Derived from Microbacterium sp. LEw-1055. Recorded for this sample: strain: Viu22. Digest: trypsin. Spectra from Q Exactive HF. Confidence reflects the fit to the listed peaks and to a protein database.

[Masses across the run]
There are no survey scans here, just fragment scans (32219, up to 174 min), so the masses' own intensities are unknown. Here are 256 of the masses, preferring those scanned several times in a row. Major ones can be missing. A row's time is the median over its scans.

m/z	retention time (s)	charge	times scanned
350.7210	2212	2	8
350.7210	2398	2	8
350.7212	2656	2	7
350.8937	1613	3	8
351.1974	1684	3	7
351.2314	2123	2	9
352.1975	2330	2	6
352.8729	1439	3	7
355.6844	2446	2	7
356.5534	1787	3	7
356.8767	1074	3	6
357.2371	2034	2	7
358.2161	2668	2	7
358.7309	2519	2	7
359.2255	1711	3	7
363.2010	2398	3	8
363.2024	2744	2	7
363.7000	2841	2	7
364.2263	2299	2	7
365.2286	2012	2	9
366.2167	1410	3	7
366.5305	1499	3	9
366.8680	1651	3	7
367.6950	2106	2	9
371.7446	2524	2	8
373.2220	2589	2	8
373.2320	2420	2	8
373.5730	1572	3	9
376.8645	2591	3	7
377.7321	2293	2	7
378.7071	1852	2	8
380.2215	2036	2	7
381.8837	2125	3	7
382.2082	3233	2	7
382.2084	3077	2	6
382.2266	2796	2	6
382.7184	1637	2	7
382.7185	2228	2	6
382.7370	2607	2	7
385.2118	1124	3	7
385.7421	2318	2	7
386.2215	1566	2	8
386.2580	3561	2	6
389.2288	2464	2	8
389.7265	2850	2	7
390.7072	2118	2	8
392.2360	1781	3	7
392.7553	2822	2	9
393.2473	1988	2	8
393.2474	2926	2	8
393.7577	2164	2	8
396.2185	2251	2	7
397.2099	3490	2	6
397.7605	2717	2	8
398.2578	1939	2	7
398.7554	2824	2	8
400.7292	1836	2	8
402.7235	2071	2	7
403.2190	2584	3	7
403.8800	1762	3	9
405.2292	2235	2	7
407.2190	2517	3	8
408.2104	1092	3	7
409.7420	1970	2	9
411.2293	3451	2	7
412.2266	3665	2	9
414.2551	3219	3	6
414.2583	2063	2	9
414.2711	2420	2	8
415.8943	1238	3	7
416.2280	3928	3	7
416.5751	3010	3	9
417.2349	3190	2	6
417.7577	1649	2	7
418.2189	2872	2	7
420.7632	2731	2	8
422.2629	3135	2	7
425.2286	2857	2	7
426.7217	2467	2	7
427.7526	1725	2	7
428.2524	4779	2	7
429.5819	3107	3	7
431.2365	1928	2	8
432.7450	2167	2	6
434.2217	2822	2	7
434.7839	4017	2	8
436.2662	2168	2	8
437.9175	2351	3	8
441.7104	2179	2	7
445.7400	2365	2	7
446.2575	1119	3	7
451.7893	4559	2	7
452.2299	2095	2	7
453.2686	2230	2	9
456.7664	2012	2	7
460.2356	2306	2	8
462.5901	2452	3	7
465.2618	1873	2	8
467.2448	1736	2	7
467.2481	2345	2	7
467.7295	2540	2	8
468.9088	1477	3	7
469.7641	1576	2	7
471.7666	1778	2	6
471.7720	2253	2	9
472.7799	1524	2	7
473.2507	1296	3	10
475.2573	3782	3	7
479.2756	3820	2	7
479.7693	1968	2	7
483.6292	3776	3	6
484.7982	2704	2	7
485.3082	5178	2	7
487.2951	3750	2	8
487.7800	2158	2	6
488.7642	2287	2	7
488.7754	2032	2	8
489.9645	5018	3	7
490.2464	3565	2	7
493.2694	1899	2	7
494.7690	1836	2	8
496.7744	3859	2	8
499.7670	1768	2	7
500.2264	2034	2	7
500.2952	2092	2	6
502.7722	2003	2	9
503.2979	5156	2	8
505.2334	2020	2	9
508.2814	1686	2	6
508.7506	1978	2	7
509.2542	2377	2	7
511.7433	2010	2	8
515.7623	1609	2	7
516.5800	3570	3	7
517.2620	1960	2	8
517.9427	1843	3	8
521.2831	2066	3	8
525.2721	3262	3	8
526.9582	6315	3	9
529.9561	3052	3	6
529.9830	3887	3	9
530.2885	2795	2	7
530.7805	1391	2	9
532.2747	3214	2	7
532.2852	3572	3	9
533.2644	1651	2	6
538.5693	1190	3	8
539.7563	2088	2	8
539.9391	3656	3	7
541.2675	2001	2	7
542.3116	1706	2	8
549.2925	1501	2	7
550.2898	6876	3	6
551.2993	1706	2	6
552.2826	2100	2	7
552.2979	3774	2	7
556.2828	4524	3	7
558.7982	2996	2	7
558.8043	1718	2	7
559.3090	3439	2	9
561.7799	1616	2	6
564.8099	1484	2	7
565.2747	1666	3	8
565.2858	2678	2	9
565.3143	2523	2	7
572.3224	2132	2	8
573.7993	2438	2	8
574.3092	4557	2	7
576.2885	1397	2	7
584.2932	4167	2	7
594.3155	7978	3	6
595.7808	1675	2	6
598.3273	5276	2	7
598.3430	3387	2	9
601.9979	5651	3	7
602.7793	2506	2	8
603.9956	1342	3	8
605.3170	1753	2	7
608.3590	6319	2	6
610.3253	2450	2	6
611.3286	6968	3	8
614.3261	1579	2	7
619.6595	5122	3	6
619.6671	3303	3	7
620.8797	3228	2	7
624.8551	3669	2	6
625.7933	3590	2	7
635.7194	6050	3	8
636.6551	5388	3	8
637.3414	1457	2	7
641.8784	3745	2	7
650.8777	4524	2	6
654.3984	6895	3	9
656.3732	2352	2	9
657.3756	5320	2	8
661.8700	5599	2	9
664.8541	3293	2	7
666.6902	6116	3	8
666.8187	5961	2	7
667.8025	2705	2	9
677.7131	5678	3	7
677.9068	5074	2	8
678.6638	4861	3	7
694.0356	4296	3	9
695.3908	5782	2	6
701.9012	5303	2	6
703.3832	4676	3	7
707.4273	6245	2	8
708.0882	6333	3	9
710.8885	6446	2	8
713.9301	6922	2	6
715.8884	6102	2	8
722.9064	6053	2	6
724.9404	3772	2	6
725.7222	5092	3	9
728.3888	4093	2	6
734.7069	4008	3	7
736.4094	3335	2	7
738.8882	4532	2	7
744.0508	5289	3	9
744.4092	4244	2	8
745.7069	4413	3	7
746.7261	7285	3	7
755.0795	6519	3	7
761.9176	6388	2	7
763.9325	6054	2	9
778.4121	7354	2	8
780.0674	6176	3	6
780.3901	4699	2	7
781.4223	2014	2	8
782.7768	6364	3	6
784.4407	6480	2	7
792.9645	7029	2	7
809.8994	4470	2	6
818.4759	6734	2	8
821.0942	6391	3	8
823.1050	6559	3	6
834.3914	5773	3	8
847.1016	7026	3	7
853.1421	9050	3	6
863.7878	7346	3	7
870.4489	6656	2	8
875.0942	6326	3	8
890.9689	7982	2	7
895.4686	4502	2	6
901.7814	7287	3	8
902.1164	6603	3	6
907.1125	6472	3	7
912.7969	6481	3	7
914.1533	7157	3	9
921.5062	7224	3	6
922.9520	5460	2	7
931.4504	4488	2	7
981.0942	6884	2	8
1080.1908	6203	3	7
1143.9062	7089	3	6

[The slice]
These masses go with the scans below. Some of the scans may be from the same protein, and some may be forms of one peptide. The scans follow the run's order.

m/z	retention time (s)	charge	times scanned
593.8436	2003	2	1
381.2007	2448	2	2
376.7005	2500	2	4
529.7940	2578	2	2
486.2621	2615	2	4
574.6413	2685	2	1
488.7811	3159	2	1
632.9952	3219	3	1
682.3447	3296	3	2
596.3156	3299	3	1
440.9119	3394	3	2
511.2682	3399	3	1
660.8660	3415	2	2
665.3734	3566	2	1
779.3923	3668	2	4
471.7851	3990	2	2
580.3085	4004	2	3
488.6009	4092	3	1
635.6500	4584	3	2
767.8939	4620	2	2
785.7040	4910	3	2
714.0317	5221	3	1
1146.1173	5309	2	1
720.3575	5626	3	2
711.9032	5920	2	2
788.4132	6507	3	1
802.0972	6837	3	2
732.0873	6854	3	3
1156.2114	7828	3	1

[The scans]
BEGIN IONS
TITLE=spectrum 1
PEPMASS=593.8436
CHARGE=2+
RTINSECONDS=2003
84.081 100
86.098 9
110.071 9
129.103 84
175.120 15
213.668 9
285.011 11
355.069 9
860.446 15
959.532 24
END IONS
Annotated peaks:
mz,ion
84.081,immonium K-NH3
86.098,immonium L/I
175.120,y1
860.446,y7
959.532,y8
Match: KVVSNIEEIR
ID confidence: 90%

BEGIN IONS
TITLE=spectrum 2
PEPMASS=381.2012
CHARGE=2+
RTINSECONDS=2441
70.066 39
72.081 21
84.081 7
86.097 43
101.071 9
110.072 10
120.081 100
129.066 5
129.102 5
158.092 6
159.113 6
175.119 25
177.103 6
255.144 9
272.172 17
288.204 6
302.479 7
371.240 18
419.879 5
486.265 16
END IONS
Annotated peaks:
mz,ion
70.066,immonium P
72.081,immonium V
101.071,a2
120.081,immonium F
129.066,b2
158.092,y1-NH3
175.119,y1
255.144,y2-NH3
272.172,y2
371.240,y3
486.265,y4
Match: AGFDVPR
ID confidence: 99%

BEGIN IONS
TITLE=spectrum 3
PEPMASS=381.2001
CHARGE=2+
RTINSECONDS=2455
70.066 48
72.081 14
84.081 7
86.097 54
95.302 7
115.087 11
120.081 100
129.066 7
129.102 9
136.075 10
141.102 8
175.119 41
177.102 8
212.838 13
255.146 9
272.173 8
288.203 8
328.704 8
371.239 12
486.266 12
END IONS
Same precursor as scan 2 and at about the same time. The peaks in common include scan 2's b2, y1, y2, y3 and y4.
Annotated peaks:
mz,ion
70.066,immonium P
72.081,immonium V
120.081,immonium F
129.066,b2
175.119,y1
255.146,y2-NH3
272.173,y2
371.239,y3
486.266,y4
Match: AGFDVPR
ID confidence: 99%

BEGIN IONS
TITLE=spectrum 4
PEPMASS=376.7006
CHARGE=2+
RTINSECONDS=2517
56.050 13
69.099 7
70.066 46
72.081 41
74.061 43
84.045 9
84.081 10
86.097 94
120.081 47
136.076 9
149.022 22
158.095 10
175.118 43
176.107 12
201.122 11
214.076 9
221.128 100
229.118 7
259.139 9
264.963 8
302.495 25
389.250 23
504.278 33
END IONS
Annotated peaks: nothing assigned
Match: no confident match

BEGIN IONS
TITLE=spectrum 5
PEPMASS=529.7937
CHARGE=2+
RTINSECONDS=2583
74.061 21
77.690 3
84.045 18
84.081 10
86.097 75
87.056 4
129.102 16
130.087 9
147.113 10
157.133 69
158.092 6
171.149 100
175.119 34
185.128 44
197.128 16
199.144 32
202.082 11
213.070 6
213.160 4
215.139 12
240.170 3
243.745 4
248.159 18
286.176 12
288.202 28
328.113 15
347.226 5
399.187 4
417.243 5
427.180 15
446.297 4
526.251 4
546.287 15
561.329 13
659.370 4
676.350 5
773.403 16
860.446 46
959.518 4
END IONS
Relative to scan 1, the neutral mass is about 128.10 Da lighter. Shared peaks include that scan's y1, y7 and y8.
Annotated peaks:
mz,ion
84.045,immonium E-H2O
86.097,immonium L/I
87.056,immonium N
158.092,y1-NH3
171.149,a2
175.119,y1
199.144,b2
202.082,int(SN)
286.176,b3
288.202,y2
417.243,y3
546.287,y4
659.370,y5
860.446,y7
959.518,y8
Match: VVSNIEEIR
ID confidence: 99%
Likely also present: ALTPDDVVTK (2+), giving y1 147.113, b2 185.128, y2 248.159, y3 347.226, y4 446.297, y6 676.350, y7 773.403

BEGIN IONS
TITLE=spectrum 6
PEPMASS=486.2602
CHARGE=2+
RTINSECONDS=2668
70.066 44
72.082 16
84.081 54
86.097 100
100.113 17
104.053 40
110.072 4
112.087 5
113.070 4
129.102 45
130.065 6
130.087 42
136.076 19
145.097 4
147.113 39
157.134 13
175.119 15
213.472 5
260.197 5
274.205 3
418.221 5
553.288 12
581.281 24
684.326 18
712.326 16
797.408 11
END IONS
Annotated peaks:
mz,ion
84.081,immonium K-NH3
86.097,immonium L/I
104.053,immonium M
112.087,immonium R-NH3
129.102,y1-H2O
130.087,y1-NH3
136.076,immonium Y
147.113,y1
260.197,y2
418.221,b4
553.288,a5
581.281,b5
684.326,a6
712.326,b6
Match: RGFGYMLK
ID confidence: 99%

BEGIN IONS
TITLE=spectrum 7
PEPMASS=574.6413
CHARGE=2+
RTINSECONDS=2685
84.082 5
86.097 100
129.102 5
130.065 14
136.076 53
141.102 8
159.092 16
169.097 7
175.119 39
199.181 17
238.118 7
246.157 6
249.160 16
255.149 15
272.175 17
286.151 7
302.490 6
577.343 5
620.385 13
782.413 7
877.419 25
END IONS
Annotated peaks: nothing assigned
Match: no reliable match

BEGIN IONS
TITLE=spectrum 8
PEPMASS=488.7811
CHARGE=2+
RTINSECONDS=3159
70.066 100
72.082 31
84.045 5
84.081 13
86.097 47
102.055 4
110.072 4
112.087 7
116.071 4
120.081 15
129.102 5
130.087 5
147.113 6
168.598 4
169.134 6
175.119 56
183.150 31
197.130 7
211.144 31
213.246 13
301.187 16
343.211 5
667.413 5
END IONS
Annotated peaks: nothing assigned
Match: unassigned

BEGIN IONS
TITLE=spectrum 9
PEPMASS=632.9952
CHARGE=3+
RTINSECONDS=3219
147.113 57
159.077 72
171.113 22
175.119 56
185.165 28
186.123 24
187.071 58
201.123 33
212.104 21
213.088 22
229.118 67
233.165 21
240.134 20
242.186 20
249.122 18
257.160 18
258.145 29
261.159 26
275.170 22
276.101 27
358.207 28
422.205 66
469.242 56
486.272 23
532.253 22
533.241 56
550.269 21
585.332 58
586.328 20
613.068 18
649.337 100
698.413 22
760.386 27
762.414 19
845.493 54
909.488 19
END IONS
Annotated peaks:
mz,ion
147.113,y1
242.186,b2
257.160,y2-H2O
258.145,y2-NH3
275.170,y2
358.207,y3-CH4SO
422.205,y3
532.253,y4-H2O
533.241,y4-NH3
550.269,y4
585.332,y5-CH4SO
649.337,y5
760.386,b7
762.414,y6
845.493,y7-CH4SO
909.488,y7
Match: LKETSSNVEFLVQM(+15.99)QK
ID confidence: 99%

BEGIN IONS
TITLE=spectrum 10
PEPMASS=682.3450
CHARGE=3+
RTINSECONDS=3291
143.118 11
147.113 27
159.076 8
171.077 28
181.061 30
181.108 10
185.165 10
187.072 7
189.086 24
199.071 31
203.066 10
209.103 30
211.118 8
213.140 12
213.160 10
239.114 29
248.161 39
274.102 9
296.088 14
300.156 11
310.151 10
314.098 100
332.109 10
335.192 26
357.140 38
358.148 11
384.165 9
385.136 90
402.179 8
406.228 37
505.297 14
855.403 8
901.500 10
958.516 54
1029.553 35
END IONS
Annotated peaks:
mz,ion
147.113,y1
159.076,int(AS)
181.108,int(HA-CO)
185.165,int(IV-CO)
187.072,int(DA)
189.086,a2
199.071,b2-H2O
203.066,int(SD)
209.103,int(HA)
211.118,int(TH-CO)
213.160,int(IV)
239.114,int(TH)
248.161,y2
274.102,int(SDA)
300.156,int(DAI)
310.151,int(THA)
314.098,b3-H2O
332.109,b3
335.192,y3
384.165,int(YTH-H2O)
385.136,b4-H2O
402.179,int(YTH)
406.228,y4
505.297,y5
901.500,y9
958.516,y10
1029.553,y11
Match: ESDAIVYTHAGPEVAVASTK
ID confidence: 90%

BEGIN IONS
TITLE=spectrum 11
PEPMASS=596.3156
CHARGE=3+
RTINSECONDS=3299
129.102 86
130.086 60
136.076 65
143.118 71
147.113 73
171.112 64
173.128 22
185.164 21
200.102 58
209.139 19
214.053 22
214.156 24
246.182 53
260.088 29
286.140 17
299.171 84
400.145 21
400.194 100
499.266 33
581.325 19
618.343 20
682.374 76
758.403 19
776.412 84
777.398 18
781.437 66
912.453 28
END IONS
Annotated peaks:
mz,ion
129.102,y1-H2O
130.086,y1-NH3
136.076,immonium Y
147.113,y1
246.182,y2
260.088,int(SGD)
286.140,int(GDI)
400.194,b3
499.266,b4
618.343,y6
758.403,y8-H2O
776.412,y8
912.453,b9
Match: YVHVIADGGVGTSGDIVK
ID confidence: 90%
Likely also present: VAQIVTYGTIK (2+), giving b2 171.112, b3 299.171, y5 581.325, y6 682.374, y7 781.437

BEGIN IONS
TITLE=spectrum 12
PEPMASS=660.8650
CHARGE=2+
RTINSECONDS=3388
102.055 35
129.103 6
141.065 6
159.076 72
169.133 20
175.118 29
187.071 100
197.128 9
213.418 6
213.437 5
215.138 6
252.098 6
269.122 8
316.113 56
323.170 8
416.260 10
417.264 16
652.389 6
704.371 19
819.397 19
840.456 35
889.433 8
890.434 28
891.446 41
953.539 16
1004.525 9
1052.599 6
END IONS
Annotated peaks:
mz,ion
175.118,y1
252.098,b3-NH3
269.122,b3
652.389,y6
840.456,y8
953.539,y9
1052.599,y10
Match: NGPVLGMHLVGAR
ID confidence: 90%

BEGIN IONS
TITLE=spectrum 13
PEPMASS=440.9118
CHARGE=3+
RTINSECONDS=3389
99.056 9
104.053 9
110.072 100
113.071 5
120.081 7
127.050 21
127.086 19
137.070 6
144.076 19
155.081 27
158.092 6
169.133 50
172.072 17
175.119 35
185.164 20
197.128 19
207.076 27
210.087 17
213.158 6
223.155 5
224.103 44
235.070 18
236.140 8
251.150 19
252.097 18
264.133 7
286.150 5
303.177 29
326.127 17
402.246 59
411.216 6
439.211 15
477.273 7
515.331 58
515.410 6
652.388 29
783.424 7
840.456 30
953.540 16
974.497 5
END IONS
Same neutral mass as scan 12, in a different charge state and at about the same time. The peaks in common include scan 12's y1, y6, y8 and y9.
Annotated peaks:
mz,ion
104.053,immonium M
110.072,immonium H
127.086,int(GP-CO)
144.076,a2
155.081,int(GP)
158.092,y1-NH3
169.133,int(PV-CO)
172.072,b2
175.119,y1
185.164,int(VL-CO)
197.128,int(PV)
213.158,int(VL)
223.155,int(HL-CO)
251.150,int(HL)
252.097,b3-NH3
286.150,y3-NH3
303.177,y3
326.127,int(GMH)
402.246,y4
439.211,int(LGMH)
477.273,y9²⁺
515.331,y5
652.388,y6
783.424,y7
840.456,y8
953.540,y9
Match: NGPVLGMHLVGAR
ID confidence: 99%

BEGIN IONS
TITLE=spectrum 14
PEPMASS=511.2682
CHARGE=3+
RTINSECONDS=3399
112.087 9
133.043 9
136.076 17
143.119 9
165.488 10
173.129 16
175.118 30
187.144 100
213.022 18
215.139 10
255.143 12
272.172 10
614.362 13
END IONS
Annotated peaks:
mz,ion
112.087,immonium R-NH3
133.043,immonium C(cam)
175.118,y1
187.144,a2
215.139,b2
255.143,y2-NH3
272.172,y2
614.362,y6
Match: TLSIC(+57.02)NTQGATIPR
ID confidence: 90%

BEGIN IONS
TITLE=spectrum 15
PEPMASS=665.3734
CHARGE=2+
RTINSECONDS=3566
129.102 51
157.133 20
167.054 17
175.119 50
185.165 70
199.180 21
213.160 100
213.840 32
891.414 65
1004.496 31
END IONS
Annotated peaks:
mz,ion
175.119,y1
185.165,a2
213.160,b2
891.414,y8
1004.496,y9
Match: VLLIGSEQSVER
ID confidence: 90%

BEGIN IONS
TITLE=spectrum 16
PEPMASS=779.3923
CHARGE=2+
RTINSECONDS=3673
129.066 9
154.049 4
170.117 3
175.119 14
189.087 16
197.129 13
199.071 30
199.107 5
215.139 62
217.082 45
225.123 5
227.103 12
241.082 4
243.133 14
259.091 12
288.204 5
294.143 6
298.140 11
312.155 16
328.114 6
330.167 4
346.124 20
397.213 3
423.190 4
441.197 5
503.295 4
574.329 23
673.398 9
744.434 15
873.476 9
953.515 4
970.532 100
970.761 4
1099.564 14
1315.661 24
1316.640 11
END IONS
Annotated peaks:
mz,ion
175.119,y1
189.087,int(SE-CO)
199.071,int(SE-H2O)
199.107,int(EP-CO)
215.139,a2
217.082,int(SE)
225.123,b2-H2O
227.103,int(EP)
241.082,int(EE-H2O)
243.133,b2
259.091,int(EE)
288.204,y2
298.140,int(PEA)
312.155,b3-H2O
328.114,int(SEE-H2O)
330.167,b3
346.124,int(SEE)
441.197,b4-H2O
503.295,y4
574.329,y5
673.398,y6
744.434,y7
873.476,y8
953.515,y9-NH3
970.532,y9
1099.564,y10
1315.661,y12
Match: EISEEPEAVANTIR
ID confidence: 99%

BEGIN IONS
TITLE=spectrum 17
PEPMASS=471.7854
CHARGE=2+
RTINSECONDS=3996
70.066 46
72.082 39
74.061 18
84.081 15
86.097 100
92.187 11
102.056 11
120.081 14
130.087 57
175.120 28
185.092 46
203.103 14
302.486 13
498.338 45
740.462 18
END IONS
Annotated peaks:
mz,ion
70.066,immonium P
74.061,a1
86.097,immonium L/I
102.056,immonium E
175.120,y1
185.092,b2-H2O
203.103,b2
498.338,y4
740.462,y6
Match: TTELPLLR
ID confidence: 90%

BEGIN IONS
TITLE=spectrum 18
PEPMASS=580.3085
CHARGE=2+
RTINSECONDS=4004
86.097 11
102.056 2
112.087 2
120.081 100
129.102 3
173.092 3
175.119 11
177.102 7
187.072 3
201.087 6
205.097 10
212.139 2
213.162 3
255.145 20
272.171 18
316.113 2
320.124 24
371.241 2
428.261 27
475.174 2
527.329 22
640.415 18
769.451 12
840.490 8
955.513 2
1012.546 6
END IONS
Annotated peaks:
mz,ion
86.097,immonium L/I
102.056,immonium E
112.087,immonium R-NH3
120.081,immonium F
173.092,int(AE-CO)
175.119,y1
177.102,a2
187.072,int(DA)
201.087,int(AE)
205.097,b2
255.145,y2-NH3
272.171,y2
316.113,int(DAE)
320.124,b3
371.241,y3
428.261,y4
527.329,y5
640.415,y6
769.451,y7
840.490,y8
955.513,y9
1012.546,y10
Match: FGDAELVGVPR
ID confidence: 99%

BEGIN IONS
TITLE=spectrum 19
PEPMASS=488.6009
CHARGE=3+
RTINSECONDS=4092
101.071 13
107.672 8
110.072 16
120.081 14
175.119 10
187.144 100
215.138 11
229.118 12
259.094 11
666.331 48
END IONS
Annotated peaks:
mz,ion
101.071,immonium Q
110.072,immonium H
175.119,y1
187.144,a2
215.138,b2
229.118,int(VE)
259.094,int(EE)
666.331,y5
Match: TLVEELLPQHER
ID confidence: 90%

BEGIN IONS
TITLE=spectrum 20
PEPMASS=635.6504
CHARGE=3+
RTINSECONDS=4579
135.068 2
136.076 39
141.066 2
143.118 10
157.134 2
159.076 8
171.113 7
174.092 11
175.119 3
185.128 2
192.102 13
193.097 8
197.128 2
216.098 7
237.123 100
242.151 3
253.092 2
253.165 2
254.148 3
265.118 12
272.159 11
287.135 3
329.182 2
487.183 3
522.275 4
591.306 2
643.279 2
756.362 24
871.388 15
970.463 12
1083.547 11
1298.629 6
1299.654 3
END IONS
Annotated peaks:
mz,ion
136.076,immonium Y
141.066,int(TG-H2O)
143.118,int(GL-CO)
157.134,int(LA-CO)
159.076,int(TG)
171.113,int(GL)
185.128,int(LA)
216.098,int(SQ)
237.123,a2
242.151,int(QL)
253.092,int(HD)
254.148,int(TGL-H2O)
265.118,b2
272.159,int(TGL)
287.135,int(ASQ)
329.182,int(SQL)
487.183,y4
522.275,int(DLRH)
643.279,y5
756.362,y6
871.388,y7
970.463,y8
1083.547,y9
1298.629,y11
Match: TYTGLASQLVDLRHDES
ID confidence: 99%

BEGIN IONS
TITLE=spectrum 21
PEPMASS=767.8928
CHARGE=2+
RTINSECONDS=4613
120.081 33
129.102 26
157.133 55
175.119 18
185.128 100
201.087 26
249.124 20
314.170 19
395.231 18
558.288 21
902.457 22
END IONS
Annotated peaks:
mz,ion
120.081,immonium F
129.102,y1-H2O
157.133,a2
185.128,b2
201.087,int(AE)
249.124,int(FT)
314.170,b3
395.231,y3
558.288,y4
902.457,y8
Match: IAEFTASGTVYTFK
ID confidence: 90%

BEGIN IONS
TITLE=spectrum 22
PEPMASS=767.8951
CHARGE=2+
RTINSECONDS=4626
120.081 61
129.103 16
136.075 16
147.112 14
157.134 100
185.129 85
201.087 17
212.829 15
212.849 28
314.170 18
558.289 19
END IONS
Same precursor as scan 21 and at about the same time. Shared peaks include that scan's b2, b3 and y4.
Annotated peaks:
mz,ion
120.081,immonium F
129.103,y1-H2O
136.075,immonium Y
147.112,y1
157.134,a2
185.129,b2
201.087,int(AE)
314.170,b3
558.289,y4
Match: IAEFTASGTVYTFK
ID confidence: 90%

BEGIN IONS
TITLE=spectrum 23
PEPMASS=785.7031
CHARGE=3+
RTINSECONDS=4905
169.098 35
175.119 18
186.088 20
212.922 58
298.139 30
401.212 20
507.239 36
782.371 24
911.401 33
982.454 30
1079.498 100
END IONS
Annotated peaks:
mz,ion
169.098,int(PA)
186.088,b2
298.139,int(PAE)
507.239,y5
782.371,y7
911.401,y8
982.454,y9
1079.498,y10
Match: GQGC(+57.02)IVGAGALEYPAEFQGSSEK
ID confidence: 90%

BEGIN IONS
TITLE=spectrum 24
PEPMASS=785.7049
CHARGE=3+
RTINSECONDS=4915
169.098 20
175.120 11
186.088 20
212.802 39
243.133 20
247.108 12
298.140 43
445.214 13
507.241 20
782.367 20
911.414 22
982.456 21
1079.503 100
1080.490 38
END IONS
The same precursor as scan 23 and at about the same time. Recurring here: that scan's b2, y5, y7, y8, y9 and y10.
Annotated peaks:
mz,ion
169.098,int(PA)
186.088,b2
243.133,int(LE)
298.140,int(PAE)
507.241,y5
782.367,y7
911.414,y8
982.456,y9
1079.503,y10
Match: GQGC(+57.02)IVGAGALEYPAEFQGSSEK
ID confidence: 90%

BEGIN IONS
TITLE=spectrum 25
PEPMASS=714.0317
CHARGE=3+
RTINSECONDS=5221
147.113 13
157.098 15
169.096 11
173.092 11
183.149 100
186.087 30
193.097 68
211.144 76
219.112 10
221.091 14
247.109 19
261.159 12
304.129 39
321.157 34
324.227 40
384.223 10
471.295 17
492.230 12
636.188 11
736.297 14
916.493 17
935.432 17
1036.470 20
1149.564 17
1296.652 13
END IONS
Annotated peaks:
mz,ion
147.113,y1
186.087,b3
324.227,int(PIL)
471.295,int(PILF)
492.230,y4
736.297,y6
935.432,y8
1036.470,y9
1149.564,y10
Match: GAGYTAPILFLTAKDETEDK
ID confidence: 90%

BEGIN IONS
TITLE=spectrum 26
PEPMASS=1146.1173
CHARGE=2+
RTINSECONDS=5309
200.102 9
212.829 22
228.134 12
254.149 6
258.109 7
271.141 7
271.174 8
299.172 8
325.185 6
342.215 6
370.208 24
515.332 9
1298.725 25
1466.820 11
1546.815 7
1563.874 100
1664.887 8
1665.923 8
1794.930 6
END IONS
Annotated peaks:
mz,ion
200.102,int(AQ)
228.134,b3
258.109,int(QE)
271.141,int(AAQ)
271.174,y2-NH3
299.172,b4
342.215,a5
370.208,b5
515.332,y4
1298.725,y11
1466.820,y13
1563.874,y14
Match: AGVAAQETPPAPTETELLVQIR
ID confidence: 90%

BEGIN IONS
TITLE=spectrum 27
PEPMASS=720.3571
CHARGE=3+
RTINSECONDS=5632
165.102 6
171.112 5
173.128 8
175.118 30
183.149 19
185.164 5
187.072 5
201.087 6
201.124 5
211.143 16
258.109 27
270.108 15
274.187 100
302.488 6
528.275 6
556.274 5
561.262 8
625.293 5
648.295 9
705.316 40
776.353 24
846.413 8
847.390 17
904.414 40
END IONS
Annotated peaks:
mz,ion
171.112,int(GI)
173.128,int(IS-CO)
175.118,y1
187.072,int(AD)
201.087,int(AE)
201.124,int(IS)
258.109,b3
274.187,y2
528.275,a7
556.274,b7
561.262,y5
625.293,b8-H2O
648.295,y6
705.316,y7
776.353,y8
847.390,y9
904.414,y10
Match: AADAGGISLVAESIGAAGSGDDVR
ID confidence: 90%

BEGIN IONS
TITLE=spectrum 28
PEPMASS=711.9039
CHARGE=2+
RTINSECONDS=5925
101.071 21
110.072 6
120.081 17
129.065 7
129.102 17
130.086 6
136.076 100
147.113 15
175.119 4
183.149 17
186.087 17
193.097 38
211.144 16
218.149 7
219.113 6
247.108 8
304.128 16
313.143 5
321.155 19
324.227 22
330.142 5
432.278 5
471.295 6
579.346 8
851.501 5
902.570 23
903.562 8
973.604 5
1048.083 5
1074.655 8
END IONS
Against scan 25, this peptide measures about 717.28 Da lighter. Shared peaks include that scan's b3 and y1. Moved by the same mass: that scan's y8 to 218.149 (y2 here), y10 to 432.278 (y4 here).
Annotated peaks:
mz,ion
101.071,a2
120.081,immonium F
129.065,b2
129.102,y1-H2O
130.086,y1-NH3
136.076,immonium Y
147.113,y1
183.149,int(PI-CO)
186.087,b3
211.144,int(PI)
218.149,y2
324.227,int(PIL)
432.278,y4
471.295,int(PILF)
579.346,y5
902.570,y8
973.604,y9
1074.655,y10
Match: GAGYTAPILFLTAK
ID confidence: 99%

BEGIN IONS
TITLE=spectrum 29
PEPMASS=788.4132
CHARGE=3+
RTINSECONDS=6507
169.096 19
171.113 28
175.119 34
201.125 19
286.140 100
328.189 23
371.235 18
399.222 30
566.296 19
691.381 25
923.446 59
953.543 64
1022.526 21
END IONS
Annotated peaks:
mz,ion
175.119,y1
328.189,int(LVD)
371.235,a3
566.296,y4
923.446,y7
953.543,b8
1022.526,y8
Match: ERIVQLVDPGSFVELDEYVR
ID confidence: 90%

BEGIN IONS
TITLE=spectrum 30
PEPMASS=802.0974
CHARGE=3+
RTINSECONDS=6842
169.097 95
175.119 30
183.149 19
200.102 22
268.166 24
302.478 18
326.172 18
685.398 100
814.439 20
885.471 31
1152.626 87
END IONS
Annotated peaks:
mz,ion
169.097,int(PA)
175.119,y1
200.102,b2
268.166,int(PAV)
326.172,int(DPI)
685.398,y6
814.439,y7
885.471,y8
1152.626,y11
Match: AQTDPIDVDALLPAVAEPVSQVR
ID confidence: 90%

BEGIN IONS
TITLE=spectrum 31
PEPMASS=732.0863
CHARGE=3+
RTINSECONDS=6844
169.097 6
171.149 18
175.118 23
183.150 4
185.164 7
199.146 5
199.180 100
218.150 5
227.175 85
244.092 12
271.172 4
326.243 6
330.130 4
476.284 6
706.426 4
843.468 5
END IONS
Annotated peaks:
mz,ion
171.149,int(VV-CO)
175.118,y1
199.146,int(VV)
199.180,a2
227.175,b2
271.172,y2-NH3
326.243,b3
330.130,int(VDD)
476.284,y4
Match: ILVVDDEPNIRDLLITSLR
ID confidence: 60%
Also possible: none of these (prob. 40%)

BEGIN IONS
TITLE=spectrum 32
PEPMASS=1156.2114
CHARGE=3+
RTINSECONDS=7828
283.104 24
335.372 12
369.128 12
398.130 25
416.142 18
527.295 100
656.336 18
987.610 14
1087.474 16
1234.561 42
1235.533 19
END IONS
Annotated peaks:
mz,ion
283.104,b3-H2O
398.130,b4-H2O
416.142,b4
527.295,y5
656.336,y6
1234.561,y11
Match: EGNDLIAEMEEAGVFDKTALVFGQMDEPPGTR
ID confidence: 60%
Also possible: none of these (prob. 40%)

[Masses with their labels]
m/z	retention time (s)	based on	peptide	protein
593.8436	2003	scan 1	KVVSNIEEIR	Glutamine--fructose-6-phosphate aminotransferase [isomerizing] (A0A4Y3QIX3)
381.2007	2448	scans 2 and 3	AGFDVPR	-
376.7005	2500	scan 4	unknown	-
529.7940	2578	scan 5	VVSNIEEIR	Glutamine--fructose-6-phosphate aminotransferase [isomerizing] (A0A4Y3QIX3)
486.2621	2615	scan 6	RGFGYMLK	Transcriptional regulator (A0A147FBV9)
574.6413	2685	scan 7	unknown	-
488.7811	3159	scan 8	unknown	-
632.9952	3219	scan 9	LKETSSNVEFLVQM(+15.99)QK	-
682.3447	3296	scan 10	ESDAIVYTHAGPEVAVASTK	Glutamine--fructose-6-phosphate aminotransferase [isomerizing] (A0A4Y3QIX3)
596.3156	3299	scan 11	YVHVIADGGVGTSGDIVK	Guanosine monophosphate reductase (A0A4Y3QIZ3)
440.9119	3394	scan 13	NGPVLGMHLVGAR	-
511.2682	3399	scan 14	TLSIC(+57.02)NTQGATIPR	Glutamine--fructose-6-phosphate aminotransferase [isomerizing] (A0A4Y3QIX3)
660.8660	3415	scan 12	NGPVLGMHLVGAR	-
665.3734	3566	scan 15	VLLIGSEQSVER	-
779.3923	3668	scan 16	EISEEPEAVANTIR	-
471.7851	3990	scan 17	TTELPLLR	-
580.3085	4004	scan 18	FGDAELVGVPR	-
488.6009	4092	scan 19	TLVEELLPQHER	-
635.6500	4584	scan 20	TYTGLASQLVDLRHDES	-
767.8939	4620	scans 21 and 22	IAEFTASGTVYTFK	-
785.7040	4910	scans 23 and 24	GQGC(+57.02)IVGAGALEYPAEFQGSSEK	-
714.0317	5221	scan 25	GAGYTAPILFLTAKDETEDK	Transcriptional regulator (A0A147FBV9)
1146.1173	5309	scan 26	AGVAAQETPPAPTETELLVQIR	-
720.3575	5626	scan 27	AADAGGISLVAESIGAAGSGDDVR	-
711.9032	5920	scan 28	GAGYTAPILFLTAK	Transcriptional regulator (A0A147FBV9)
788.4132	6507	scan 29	ERIVQLVDPGSFVELDEYVR	-
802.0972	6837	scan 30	AQTDPIDVDALLPAVAEPVSQVR	-
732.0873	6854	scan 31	ILVVDDEPNIRDLLITSLR (uncertain)	Transcriptional regulator (A0A147FBV9), if the peptide is right
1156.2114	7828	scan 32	EGNDLIAEMEEAGVFDKTALVFGQMDEPPGTR (uncertain)	-

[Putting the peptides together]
- Scans 1, 5, 10 and 14: 4 peptides of Glutamine--fructose-6-phosphate aminotransferase [isomerizing] (glmS_1, A0A4Y3QIX3, Microbacterium testaceum). These scans cover residues 372-405 and 536-545 of its 616 residues.
- Scans 6, 25 and 28: 3 peptides of Transcriptional regulator (NS220_17450, A0A147FBV9, Microbacterium testaceum). These scans cover residues 71-90 and 218-225 of its 230 residues. Scan 31 may belong here too.